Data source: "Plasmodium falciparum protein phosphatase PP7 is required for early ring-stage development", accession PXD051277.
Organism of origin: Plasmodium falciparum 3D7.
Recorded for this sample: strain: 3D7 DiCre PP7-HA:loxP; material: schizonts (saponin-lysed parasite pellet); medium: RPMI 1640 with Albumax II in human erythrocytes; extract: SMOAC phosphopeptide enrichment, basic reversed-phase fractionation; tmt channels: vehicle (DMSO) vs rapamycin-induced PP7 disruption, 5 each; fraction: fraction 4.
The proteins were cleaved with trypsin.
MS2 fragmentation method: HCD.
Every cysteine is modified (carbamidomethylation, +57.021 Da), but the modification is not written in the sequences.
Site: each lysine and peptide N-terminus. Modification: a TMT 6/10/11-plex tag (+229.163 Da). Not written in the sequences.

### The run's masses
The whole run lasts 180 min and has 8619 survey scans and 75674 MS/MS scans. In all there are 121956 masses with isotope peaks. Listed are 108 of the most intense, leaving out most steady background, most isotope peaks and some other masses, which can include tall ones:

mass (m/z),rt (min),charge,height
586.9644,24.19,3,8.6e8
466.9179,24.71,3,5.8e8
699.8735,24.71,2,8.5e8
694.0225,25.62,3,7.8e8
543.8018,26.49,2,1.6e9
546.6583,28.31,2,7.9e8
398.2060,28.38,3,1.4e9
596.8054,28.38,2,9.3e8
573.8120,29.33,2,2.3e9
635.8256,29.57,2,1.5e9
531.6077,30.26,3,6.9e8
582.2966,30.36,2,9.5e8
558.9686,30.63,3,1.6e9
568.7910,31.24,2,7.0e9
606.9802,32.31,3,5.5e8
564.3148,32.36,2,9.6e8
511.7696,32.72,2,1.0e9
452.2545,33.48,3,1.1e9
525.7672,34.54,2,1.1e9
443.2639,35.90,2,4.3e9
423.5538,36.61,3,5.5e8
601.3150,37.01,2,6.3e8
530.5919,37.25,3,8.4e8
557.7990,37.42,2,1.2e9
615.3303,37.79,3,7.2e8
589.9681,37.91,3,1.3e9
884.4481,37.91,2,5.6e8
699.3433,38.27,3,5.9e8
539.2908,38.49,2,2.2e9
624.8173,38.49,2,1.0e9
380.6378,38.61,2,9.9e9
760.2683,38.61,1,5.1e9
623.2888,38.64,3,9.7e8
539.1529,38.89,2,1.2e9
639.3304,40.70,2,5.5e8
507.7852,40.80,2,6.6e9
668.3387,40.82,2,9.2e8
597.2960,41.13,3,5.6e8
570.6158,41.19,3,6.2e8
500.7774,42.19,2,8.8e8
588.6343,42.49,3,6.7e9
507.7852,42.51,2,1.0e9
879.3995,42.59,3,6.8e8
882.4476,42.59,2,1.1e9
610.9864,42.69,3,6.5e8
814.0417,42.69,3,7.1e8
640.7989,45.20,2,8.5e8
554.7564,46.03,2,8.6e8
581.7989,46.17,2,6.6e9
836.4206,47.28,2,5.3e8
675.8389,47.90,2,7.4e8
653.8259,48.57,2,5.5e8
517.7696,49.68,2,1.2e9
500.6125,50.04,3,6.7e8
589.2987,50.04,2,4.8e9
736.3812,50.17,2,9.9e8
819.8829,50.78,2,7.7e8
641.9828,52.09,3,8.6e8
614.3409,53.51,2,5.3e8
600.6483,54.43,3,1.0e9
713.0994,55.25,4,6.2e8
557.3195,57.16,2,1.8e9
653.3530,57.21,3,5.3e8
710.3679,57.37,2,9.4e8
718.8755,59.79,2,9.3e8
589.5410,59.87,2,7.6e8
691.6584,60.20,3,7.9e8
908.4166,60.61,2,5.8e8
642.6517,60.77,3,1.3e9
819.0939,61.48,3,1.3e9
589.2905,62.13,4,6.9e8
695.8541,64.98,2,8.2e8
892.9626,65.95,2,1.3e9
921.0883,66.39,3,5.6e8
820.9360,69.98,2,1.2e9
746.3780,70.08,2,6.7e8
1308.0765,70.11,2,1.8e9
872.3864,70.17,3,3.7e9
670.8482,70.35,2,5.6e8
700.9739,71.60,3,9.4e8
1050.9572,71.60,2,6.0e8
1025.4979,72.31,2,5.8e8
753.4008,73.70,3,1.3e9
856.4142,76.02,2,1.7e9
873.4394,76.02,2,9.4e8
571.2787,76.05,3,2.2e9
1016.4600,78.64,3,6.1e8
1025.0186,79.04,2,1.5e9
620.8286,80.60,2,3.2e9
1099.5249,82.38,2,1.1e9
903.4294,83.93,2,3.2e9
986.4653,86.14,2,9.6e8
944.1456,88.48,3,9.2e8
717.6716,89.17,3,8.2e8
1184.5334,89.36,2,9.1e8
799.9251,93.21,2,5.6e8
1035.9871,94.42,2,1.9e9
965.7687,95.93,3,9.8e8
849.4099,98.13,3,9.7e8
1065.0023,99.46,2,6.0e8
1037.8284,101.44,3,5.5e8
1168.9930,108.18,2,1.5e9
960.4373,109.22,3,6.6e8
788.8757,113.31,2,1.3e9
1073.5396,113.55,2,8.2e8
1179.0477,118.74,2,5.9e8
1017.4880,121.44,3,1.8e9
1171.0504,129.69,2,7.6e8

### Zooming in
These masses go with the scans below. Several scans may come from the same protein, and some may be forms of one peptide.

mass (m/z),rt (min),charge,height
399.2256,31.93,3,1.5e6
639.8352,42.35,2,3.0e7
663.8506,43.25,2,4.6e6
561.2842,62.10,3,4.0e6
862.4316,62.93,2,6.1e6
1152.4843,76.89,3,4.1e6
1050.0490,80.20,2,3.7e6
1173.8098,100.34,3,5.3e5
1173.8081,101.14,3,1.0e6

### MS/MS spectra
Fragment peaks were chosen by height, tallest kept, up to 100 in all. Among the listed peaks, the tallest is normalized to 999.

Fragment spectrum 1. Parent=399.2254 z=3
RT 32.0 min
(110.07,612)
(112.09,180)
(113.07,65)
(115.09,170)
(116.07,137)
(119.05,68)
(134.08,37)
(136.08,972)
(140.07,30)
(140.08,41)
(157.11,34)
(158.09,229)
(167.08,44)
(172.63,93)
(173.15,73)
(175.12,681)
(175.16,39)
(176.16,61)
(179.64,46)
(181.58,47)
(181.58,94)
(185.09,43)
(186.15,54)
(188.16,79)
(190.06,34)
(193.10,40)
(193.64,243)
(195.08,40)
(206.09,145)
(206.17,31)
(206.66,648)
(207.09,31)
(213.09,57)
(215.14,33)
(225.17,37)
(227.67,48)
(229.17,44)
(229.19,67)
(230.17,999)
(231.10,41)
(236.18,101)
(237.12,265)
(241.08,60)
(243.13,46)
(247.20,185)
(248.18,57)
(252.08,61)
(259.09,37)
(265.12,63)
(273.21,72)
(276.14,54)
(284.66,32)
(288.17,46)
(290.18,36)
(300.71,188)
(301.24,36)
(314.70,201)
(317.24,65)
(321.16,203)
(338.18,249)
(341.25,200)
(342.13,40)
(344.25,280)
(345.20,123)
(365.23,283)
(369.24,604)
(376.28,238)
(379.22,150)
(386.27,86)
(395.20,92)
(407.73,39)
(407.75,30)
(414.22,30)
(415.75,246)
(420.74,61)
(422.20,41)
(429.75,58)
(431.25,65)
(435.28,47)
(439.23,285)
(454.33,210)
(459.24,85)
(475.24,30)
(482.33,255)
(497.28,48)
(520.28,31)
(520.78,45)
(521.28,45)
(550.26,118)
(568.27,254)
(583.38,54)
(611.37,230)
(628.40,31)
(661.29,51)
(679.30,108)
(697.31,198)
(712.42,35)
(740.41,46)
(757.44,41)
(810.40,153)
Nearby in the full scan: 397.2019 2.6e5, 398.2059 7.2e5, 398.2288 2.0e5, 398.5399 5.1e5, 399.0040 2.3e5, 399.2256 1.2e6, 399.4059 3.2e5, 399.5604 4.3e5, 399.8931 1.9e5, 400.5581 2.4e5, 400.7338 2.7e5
Putative peptide: RIEETYR
Probability correct: 99%
Labelled peaks: whole tag (230.17) | imm. Y (136.08) | y1 (175.12) | y3 (439.23) | b2-17 (482.33) | y4 (568.27) | y2 (338.18) | b1^2 (193.64) | b3-17 (611.37) | y1-17 (158.09) | y2-17 (321.16) | b3^2 (314.70) | y5 (697.31) | imm. R-17 (112.09) | y6 (810.40) | b4^2 (379.22) | y4-18 (550.26) | y5-18 (679.30) | b1 (386.27) | b5-18^2 (420.74) | b5^2 (429.75) | b4-17 (740.41) | b4 (757.44) | y3-17 (422.20) | y1-18 (157.11) | b3 (628.40)

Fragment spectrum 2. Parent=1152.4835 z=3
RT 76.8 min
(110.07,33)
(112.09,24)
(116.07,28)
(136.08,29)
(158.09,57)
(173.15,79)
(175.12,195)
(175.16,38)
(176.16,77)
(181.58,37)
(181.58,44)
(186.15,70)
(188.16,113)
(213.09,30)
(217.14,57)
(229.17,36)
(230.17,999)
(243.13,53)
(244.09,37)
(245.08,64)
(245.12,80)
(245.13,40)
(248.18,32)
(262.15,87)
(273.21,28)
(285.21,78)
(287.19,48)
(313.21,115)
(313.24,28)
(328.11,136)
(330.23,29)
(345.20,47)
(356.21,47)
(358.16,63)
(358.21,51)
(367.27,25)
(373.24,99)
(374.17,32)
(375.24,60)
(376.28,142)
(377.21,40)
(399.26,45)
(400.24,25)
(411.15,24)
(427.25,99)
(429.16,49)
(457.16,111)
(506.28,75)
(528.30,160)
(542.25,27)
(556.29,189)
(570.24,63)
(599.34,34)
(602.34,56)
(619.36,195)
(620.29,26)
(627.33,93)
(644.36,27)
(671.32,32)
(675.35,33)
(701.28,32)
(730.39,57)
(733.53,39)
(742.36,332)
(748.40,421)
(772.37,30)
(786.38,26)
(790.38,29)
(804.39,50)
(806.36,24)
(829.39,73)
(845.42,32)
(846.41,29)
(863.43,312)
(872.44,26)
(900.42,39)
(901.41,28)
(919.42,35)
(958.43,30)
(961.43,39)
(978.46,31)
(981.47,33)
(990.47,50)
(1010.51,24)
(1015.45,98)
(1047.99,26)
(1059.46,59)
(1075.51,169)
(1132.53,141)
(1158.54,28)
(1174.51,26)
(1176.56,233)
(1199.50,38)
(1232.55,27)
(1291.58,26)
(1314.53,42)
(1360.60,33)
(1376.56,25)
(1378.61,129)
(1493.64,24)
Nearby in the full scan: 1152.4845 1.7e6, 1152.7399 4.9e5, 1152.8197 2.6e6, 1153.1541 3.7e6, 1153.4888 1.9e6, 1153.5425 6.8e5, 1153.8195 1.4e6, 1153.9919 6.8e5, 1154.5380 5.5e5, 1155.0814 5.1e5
Putative peptide: M[Oxidation]NEADS[Phospho]ADSDDEKDSDTPDDELMISR
Probability correct: 70%
Also possible: M[Oxidation]NEADSADS[Phospho]DDEKDSDTPDDELMISR - 25%
Labelled peaks, assuming the first: whole tag (230.17) | y6 (748.40) | b5-64 (742.36) | y7 (863.43) | y10 (1176.56) | y1 (175.12) | y5 (619.36) | b3-64 (556.29) | y9 (1075.51) | int PDD (328.11) | y12 (1378.61) | int PDDE (457.16) | b2-64 (427.25) | b4-64 (627.33) | y2 (262.15) | y2-17 (245.12) | y4 (506.28) | int DEL (358.16) | int PDDEL (570.24) | y3 (375.24) | y1-17 (158.09) | y6-18 (730.39) | y5-17 (602.34) | y3-17 (358.21) | y15^2 (990.47) | int DTPD (429.16) | b1 (377.21) | y8-17 (961.43) | y15-18^2 (981.47) | int KDSD (675.35) | y12-18 (1360.60) | int ELM (374.17) | int PDDELM (701.28) | y7-18 (845.42) | y8 (978.46) | y7-17 (846.41) | y10-18 (1158.54) | b3 (620.29) | y16^2 (1047.99) | y11 (1291.58) | b5 (806.36) | imm. R-17 (112.09) | y13 (1493.64)

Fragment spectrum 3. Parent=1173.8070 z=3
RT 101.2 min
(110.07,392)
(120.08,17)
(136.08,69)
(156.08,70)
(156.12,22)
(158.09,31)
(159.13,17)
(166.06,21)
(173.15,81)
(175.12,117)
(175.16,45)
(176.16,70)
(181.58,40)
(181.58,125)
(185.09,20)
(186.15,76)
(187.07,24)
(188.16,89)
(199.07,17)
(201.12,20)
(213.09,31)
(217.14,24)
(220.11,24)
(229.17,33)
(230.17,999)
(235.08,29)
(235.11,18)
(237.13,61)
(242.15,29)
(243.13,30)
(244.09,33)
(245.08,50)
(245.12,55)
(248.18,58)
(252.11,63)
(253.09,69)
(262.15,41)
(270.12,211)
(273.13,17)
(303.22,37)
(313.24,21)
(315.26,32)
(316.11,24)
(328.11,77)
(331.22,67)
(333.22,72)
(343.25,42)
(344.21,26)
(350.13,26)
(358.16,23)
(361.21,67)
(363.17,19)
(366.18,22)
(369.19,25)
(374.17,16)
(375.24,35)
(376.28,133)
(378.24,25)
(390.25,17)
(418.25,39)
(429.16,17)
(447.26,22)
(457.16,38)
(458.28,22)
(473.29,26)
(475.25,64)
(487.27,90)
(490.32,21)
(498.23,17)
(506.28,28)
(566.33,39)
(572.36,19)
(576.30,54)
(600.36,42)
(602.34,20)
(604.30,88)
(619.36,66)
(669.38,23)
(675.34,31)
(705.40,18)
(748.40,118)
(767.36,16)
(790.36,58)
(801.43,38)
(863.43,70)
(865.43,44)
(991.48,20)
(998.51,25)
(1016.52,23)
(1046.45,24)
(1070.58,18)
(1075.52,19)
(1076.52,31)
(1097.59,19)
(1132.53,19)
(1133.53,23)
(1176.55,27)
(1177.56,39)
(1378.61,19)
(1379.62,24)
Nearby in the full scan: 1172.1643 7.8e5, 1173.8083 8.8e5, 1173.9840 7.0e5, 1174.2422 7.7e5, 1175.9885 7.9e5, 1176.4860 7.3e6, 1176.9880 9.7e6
Putative peptide: MNEADS[Phospho]ADS[Phospho]DDEKDSDTPDDELMISR
Probability correct: 90%
Also possible: MNEADS[Phospho]ADSDDEKDS[Phospho]DTPDDELMISR - 5%
Labelled peaks, assuming the first: whole tag (230.17) | y6 (748.40) | y1 (175.12) | b3 (604.30) | int PDD (328.11) | a1 (333.22) | y7 (863.43) | b1 (361.21) | y5 (619.36) | b2 (475.25) | b5 (790.36) | y2-17 (245.12) | a3 (576.30) | y2 (262.15) | y10 iso1 (1177.56) | int PDDE (457.16) | y3 (375.24) | y1-17 (158.09) | b4 (675.34) | y4 (506.28) | y10 (1176.55) | y12 iso1 (1379.62) | int EAD (316.11) | int DEL (358.16) | a2 (447.26) | y5-17 (602.34) | y9 (1075.52) | y12 (1378.61) | int DTPD (429.16) | int ELM (374.17)

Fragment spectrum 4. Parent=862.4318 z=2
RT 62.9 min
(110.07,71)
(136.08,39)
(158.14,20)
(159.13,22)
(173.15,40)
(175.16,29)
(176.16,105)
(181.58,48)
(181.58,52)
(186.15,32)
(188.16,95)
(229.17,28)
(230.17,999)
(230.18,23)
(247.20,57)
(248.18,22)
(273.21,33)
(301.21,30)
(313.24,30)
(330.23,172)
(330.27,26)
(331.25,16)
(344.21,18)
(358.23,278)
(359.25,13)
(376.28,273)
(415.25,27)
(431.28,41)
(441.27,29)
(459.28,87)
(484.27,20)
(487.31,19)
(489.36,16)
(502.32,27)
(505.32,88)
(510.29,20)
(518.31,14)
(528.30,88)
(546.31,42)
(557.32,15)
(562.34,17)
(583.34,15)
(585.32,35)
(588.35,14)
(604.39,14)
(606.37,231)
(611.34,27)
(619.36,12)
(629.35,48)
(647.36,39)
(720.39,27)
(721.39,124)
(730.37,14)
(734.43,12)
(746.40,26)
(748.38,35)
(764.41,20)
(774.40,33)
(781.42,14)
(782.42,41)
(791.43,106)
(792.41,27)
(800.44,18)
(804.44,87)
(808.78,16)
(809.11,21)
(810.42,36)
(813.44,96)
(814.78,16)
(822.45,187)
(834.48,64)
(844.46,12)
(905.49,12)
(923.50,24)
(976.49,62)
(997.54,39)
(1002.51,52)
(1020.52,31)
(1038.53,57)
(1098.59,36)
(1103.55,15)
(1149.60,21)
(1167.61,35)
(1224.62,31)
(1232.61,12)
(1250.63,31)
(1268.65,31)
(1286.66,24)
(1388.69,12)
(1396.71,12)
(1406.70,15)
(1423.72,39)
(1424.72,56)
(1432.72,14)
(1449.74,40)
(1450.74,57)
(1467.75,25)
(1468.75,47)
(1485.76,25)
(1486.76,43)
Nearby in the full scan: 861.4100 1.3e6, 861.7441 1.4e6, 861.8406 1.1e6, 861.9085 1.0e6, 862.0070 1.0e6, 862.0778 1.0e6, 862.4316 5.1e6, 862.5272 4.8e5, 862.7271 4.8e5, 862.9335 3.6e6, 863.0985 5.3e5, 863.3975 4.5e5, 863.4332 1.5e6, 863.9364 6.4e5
Putative peptide: QTST[Phospho]YIDTEK
Probability correct: 50%
Also possible: QTS[Phospho]TYIDTEK - 50%
Labelled peaks, assuming the first: whole tag (230.17) | b1 (358.23) | y1 (376.28) | y3 (606.37) | a1 (330.23) | y4 (721.39) | precursor-98^2 (813.44) | y2 (505.32) | b3-18 (528.30) | b2 (459.28) | y5 (834.48) | b4-98 (629.35) | b3 (546.31) | a2 (431.28) | y6 (997.54) | imm. Y (136.08) | y8-98 (1167.61) | y9-98 (1268.65) | b7-98 (1020.52) | b2-18 (441.27) | b5-98 (792.41) | y2-18 (487.31) | a3 (518.31) | y3-18 (588.35) | y1-17 (359.25) | b6-98 (905.49)

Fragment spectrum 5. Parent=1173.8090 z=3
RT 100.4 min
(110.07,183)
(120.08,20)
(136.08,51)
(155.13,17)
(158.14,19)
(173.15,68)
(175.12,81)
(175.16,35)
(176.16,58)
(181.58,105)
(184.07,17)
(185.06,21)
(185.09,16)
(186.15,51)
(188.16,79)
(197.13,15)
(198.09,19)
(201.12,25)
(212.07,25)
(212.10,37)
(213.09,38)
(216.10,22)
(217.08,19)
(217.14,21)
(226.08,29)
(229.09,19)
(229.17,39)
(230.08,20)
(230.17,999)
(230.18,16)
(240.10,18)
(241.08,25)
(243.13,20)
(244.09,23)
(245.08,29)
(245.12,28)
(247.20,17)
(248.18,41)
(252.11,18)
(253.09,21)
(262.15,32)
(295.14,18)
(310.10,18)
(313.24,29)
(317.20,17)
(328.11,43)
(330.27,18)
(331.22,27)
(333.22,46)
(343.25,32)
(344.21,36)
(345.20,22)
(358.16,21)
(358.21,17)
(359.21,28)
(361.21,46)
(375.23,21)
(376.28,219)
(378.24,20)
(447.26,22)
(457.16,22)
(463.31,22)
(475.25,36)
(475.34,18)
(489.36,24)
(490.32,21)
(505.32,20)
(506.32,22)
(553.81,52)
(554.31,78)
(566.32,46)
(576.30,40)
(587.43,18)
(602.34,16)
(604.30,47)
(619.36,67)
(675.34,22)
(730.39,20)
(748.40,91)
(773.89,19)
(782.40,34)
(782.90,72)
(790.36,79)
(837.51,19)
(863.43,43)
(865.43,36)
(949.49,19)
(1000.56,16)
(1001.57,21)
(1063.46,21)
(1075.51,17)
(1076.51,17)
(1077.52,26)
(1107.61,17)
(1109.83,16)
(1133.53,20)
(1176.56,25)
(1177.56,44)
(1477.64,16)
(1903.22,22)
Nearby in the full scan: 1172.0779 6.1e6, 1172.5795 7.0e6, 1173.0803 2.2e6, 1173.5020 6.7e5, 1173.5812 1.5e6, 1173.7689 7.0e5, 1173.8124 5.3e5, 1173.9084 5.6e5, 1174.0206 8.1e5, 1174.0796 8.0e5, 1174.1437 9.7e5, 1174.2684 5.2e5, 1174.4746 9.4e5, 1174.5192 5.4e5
The same precursor as scan 3. A modification may sit on another residue here, which would move the fragments between the two sites. The peaks in common include that scan's y1, y2, y3, y5, y6, y7, y9 and y10.
Putative peptide: MNEADSADS[Phospho]DDEKDS[Phospho]DTPDDELMISR
Probability correct: 60%
Also possible: MNEADS[Phospho]ADS[Phospho]DDEKDSDTPDDELMISR - 10%; MNEADSADSDDEKDS[Phospho]DT[Phospho]PDDELMISR - 10%; MNEADS[Phospho]ADSDDEKDS[Phospho]DTPDDELMISR - 10%
Labelled peaks, assuming the first: whole tag (230.17) | y6 (748.40) | y1 (175.12) | b5 (790.36) | y5 (619.36) | b3 (604.30) | b1 (361.21) | a1 (333.22) | y7 (863.43) | a3 (576.30) | b2 (475.25) | y2 (262.15) | y2-17 (245.12) | y10 (1176.56) | b4 (675.34) | a2 (447.26) | b8 (1063.46) | y3 (375.23) | y6-18 (730.39) | y9 iso1 (1076.51) | y9 (1075.51) | y3-17 (358.21) | y5-17 (602.34)

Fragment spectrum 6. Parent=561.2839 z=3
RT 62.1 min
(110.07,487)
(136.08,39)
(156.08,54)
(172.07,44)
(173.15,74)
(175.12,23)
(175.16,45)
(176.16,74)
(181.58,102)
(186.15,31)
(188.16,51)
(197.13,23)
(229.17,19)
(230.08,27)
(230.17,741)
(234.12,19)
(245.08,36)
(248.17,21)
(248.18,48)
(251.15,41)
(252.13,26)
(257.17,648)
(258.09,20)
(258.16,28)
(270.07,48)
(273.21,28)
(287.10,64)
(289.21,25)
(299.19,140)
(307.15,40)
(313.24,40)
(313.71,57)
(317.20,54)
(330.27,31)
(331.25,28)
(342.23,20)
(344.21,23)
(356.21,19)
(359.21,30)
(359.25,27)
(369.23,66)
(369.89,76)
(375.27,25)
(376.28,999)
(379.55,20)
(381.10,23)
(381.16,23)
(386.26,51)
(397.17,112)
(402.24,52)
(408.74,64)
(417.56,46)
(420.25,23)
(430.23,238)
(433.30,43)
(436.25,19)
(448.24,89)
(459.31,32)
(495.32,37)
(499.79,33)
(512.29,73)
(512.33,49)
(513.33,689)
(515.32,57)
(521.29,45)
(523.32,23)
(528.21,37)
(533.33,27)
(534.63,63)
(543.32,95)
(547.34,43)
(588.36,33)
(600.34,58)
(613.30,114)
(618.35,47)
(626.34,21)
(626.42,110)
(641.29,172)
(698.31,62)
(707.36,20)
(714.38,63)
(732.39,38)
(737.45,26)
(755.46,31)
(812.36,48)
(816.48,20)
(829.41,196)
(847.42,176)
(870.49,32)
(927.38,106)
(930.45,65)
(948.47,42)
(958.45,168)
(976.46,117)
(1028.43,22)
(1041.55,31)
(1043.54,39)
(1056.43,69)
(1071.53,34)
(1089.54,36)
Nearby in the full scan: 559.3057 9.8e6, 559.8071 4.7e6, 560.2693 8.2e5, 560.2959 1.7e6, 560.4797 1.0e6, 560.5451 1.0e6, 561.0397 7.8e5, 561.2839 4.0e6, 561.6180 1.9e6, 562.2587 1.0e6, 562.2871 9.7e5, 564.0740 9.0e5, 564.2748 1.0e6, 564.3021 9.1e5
Putative peptide: S[Phospho]MIGNDELHK
Probability correct: 99%
Labelled peaks: y1 (376.28) | whole tag (230.17) | y2 (513.33) | y2^2 (257.17) | imm. H (110.07) | b2-98 (430.23) | b6-98 (829.41) | b3 (641.29) | b7-98 (958.45) | a3 (613.30) | b1 (397.17) | y3 (626.42) | b6 (927.38) | b3-98 (543.32) | b7 (1056.43) | y4-18^2 (369.23) | int GND (287.10) | b5-98 (714.38) | b4 (698.31) | b4-98 (600.34) | y3^2 (313.71) | b5 (812.36) | int GN (172.07) | int LH (251.15) | y2-18 (495.32) | b2 (528.21) | int DE (245.08) | b8-98 (1071.53) | y5 (870.49) | y4 (755.46) | y7 (1041.55) | y1-17 (359.25) | int ND (230.08) | y4-18 (737.45) | a7 (1028.43)

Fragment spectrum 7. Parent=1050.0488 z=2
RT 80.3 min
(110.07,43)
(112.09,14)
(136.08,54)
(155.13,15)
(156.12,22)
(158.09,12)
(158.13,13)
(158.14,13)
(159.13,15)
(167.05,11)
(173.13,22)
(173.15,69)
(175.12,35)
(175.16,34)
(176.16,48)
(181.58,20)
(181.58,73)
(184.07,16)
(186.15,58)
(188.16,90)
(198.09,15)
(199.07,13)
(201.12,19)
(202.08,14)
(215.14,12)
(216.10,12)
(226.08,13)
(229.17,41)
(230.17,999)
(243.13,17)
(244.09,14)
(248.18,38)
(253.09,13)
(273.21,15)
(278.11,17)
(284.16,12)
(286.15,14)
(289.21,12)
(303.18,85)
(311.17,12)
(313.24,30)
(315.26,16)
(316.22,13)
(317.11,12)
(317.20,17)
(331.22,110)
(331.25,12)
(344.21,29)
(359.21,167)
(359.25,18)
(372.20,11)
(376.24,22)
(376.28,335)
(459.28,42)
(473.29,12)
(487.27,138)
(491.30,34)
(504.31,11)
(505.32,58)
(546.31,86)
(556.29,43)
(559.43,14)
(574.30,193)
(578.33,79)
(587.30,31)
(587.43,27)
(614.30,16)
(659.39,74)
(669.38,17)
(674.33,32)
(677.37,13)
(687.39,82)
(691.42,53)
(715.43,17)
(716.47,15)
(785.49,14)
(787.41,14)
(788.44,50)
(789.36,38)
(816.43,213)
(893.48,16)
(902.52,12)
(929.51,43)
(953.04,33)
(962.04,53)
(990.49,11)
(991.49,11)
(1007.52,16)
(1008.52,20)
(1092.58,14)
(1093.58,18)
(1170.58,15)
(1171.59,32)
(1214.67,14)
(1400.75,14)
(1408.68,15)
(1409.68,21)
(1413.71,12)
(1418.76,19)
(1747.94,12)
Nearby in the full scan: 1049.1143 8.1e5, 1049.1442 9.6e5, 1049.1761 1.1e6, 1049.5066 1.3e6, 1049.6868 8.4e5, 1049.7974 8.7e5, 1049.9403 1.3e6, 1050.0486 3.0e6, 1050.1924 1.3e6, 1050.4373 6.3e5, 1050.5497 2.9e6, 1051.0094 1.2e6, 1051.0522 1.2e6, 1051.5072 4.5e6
Putative peptide: EQSIEIYNSDISDK
Probability correct: 99%
Labelled peaks: whole tag (230.17) | y1 (376.28) | b5 (816.43) | b3 (574.30) | b1 (359.21) | b2 (487.27) | a1 (331.22) | a3 (546.31) | b4 (687.39) | y3 (578.33) | a4 (659.39) | imm. Y (136.08) | y4 (691.42) | y5-18 (788.44) | b3-18 (556.29) | b6 (929.51) | a2 (459.28) | y2 (491.30) | b10 iso1 (1409.68) | y7 iso1 (1008.52) | y1-17 (359.25) | b7 iso1 (1093.58) | b4-18 (669.38) | y6 (893.48) | y7 (1007.52) | y8 (1170.58) | b10 (1408.68) | b7 (1092.58) | y2-18 (473.29) | int NSD (317.11) | y7-17 iso1 (991.49) | y7-17 (990.49)

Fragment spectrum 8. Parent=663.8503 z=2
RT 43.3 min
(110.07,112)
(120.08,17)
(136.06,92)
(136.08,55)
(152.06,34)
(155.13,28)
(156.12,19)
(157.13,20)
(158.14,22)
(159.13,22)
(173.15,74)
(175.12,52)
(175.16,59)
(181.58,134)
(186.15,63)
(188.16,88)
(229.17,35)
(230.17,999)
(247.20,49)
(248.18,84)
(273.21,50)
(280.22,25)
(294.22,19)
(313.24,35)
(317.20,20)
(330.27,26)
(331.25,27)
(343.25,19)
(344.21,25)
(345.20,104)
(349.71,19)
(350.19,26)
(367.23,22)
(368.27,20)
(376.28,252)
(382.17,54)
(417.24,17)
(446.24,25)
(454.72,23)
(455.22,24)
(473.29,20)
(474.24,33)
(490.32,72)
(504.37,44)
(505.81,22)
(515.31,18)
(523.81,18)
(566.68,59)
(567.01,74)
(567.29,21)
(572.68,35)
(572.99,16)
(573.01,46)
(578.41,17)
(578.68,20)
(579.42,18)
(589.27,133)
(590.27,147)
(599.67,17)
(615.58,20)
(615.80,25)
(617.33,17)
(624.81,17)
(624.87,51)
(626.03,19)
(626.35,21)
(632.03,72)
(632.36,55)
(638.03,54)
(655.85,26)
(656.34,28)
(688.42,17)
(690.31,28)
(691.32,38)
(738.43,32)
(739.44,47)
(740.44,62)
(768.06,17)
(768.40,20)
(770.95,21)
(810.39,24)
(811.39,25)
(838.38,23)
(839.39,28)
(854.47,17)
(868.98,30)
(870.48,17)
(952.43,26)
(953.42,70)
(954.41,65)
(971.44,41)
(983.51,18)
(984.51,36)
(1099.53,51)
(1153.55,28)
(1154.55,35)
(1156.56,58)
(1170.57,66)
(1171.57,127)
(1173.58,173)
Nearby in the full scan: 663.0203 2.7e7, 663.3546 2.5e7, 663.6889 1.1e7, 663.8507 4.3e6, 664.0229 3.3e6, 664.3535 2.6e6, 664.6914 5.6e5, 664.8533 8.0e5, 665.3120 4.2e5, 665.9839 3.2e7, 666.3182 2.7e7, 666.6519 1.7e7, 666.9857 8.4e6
Putative peptide: DEDTFNK
Probability correct: 90%
Labelled peaks: whole tag (230.17) | y1 (376.28) | b3 (589.27) | b1 (345.20) | y2 (490.32) | b2 (474.24) | y4 (738.43) | b4 (690.31) | a2 (446.24) | y2-17 (473.29) | a1 (317.20) | imm. F (120.08)

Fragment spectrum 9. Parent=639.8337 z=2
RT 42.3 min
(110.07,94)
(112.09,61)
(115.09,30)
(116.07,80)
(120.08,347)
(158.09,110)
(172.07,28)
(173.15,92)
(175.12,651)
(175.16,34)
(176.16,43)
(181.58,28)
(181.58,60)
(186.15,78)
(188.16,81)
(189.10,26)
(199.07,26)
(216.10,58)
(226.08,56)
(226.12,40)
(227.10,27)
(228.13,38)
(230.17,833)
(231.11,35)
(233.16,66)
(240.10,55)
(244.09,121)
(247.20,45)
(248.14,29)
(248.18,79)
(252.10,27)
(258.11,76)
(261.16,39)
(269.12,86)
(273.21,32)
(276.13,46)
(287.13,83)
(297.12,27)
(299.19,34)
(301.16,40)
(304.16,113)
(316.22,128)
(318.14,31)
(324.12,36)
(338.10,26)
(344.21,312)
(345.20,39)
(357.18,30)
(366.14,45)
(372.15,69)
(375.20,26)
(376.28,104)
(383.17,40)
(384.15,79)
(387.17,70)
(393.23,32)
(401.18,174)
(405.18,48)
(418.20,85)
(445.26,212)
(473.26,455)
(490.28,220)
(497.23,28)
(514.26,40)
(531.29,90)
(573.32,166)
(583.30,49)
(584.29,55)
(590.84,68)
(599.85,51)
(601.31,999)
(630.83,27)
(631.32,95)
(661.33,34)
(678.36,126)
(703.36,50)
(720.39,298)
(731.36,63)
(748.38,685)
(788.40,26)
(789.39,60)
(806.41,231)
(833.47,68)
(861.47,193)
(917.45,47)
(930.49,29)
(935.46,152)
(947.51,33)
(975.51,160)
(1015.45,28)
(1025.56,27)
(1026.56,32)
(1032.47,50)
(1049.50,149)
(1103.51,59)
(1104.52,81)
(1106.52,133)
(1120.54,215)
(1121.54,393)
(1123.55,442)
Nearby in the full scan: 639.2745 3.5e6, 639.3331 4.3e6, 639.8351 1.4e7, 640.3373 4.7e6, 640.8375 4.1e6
Putative peptide: NEQFLNER
Probability correct: 99%
Labelled peaks: b3 (601.31) | whole tag (230.17) | b4 (748.38) | y1 (175.12) | b2 (473.26) | imm. F (120.08) | b1 (344.21) | a4 (720.39) | y6 (806.41) | a2 (445.26) | b5 (861.47) | y3-17 (401.18) | a3 (573.32) | b6 (975.51) | y7 (935.46) | a1 (316.22) | y5 (678.36) | int NE (244.09) | y2 (304.16) | y1-17 (158.09) | precursor-17^2 (631.32) | y4 (531.29) | y3 (418.20) | y2-17 (287.13) | int EQ (258.11) | int EQF-18 (387.17) | a5 (833.47) | int FL-28 (233.16) | b4-17 (731.36) | imm. R-17 (112.09) | y6-17 (789.39) | int NE-28 (216.10) | int NE-18 (226.08) | int EQ-18 (240.10) | b3-17 (584.29) | b3-18 (583.30) | int EQF (405.18) | y7-18 (917.45) | int QF (276.13) | y4-17 (514.26) | int FL (261.16) | int LN (228.13) | y5-17 (661.33) | a6 (947.51) | int LNE (357.18) | int QF-28 (248.14) | precursor-18^2 (630.83) | y6-18 (788.40) | int FLN (375.20)

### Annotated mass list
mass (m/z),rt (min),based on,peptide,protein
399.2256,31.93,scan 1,RIEETYR,CLAG3.1 (or a close relative)
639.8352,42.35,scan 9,NEQFLNER,CLAG3.1 (or a close relative)
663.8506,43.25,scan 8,DEDTFNK,CLAG3.1 (or a close relative)
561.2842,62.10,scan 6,S[Phospho]MIGNDELHK,CLAG3.1 (or a close relative)
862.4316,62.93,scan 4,QTST[Phospho]YIDTEK (site uncertain),CLAG3.1 (or a close relative)
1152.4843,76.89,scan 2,M[Oxidation]NEADS[Phospho]ADSDDEKDSDTPDDELMISR (site uncertain),CLAG3.1
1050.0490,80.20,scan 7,EQSIEIYNSDISDK,CLAG3.1 (or a close relative)
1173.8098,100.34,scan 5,MNEADSADS[Phospho]DDEKDS[Phospho]DTPDDELMISR (site uncertain),CLAG3.1
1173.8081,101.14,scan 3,MNEADS[Phospho]ADS[Phospho]DDEKDSDTPDDELMISR (site uncertain),CLAG3.1

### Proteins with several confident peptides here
- Scans 1, 2, 3, 4, 5, 6, 7, 8 and 9: 7 peptides of Cytoadherence-linked asexual protein 3.1 (CLAG3.1, O77310). These scans cover residues 61-70, 140-153, 632-638, 910-916, 1340-1347 and 1380-1415 of its 1417 residues. 6 of the peptides could also come from a close relative.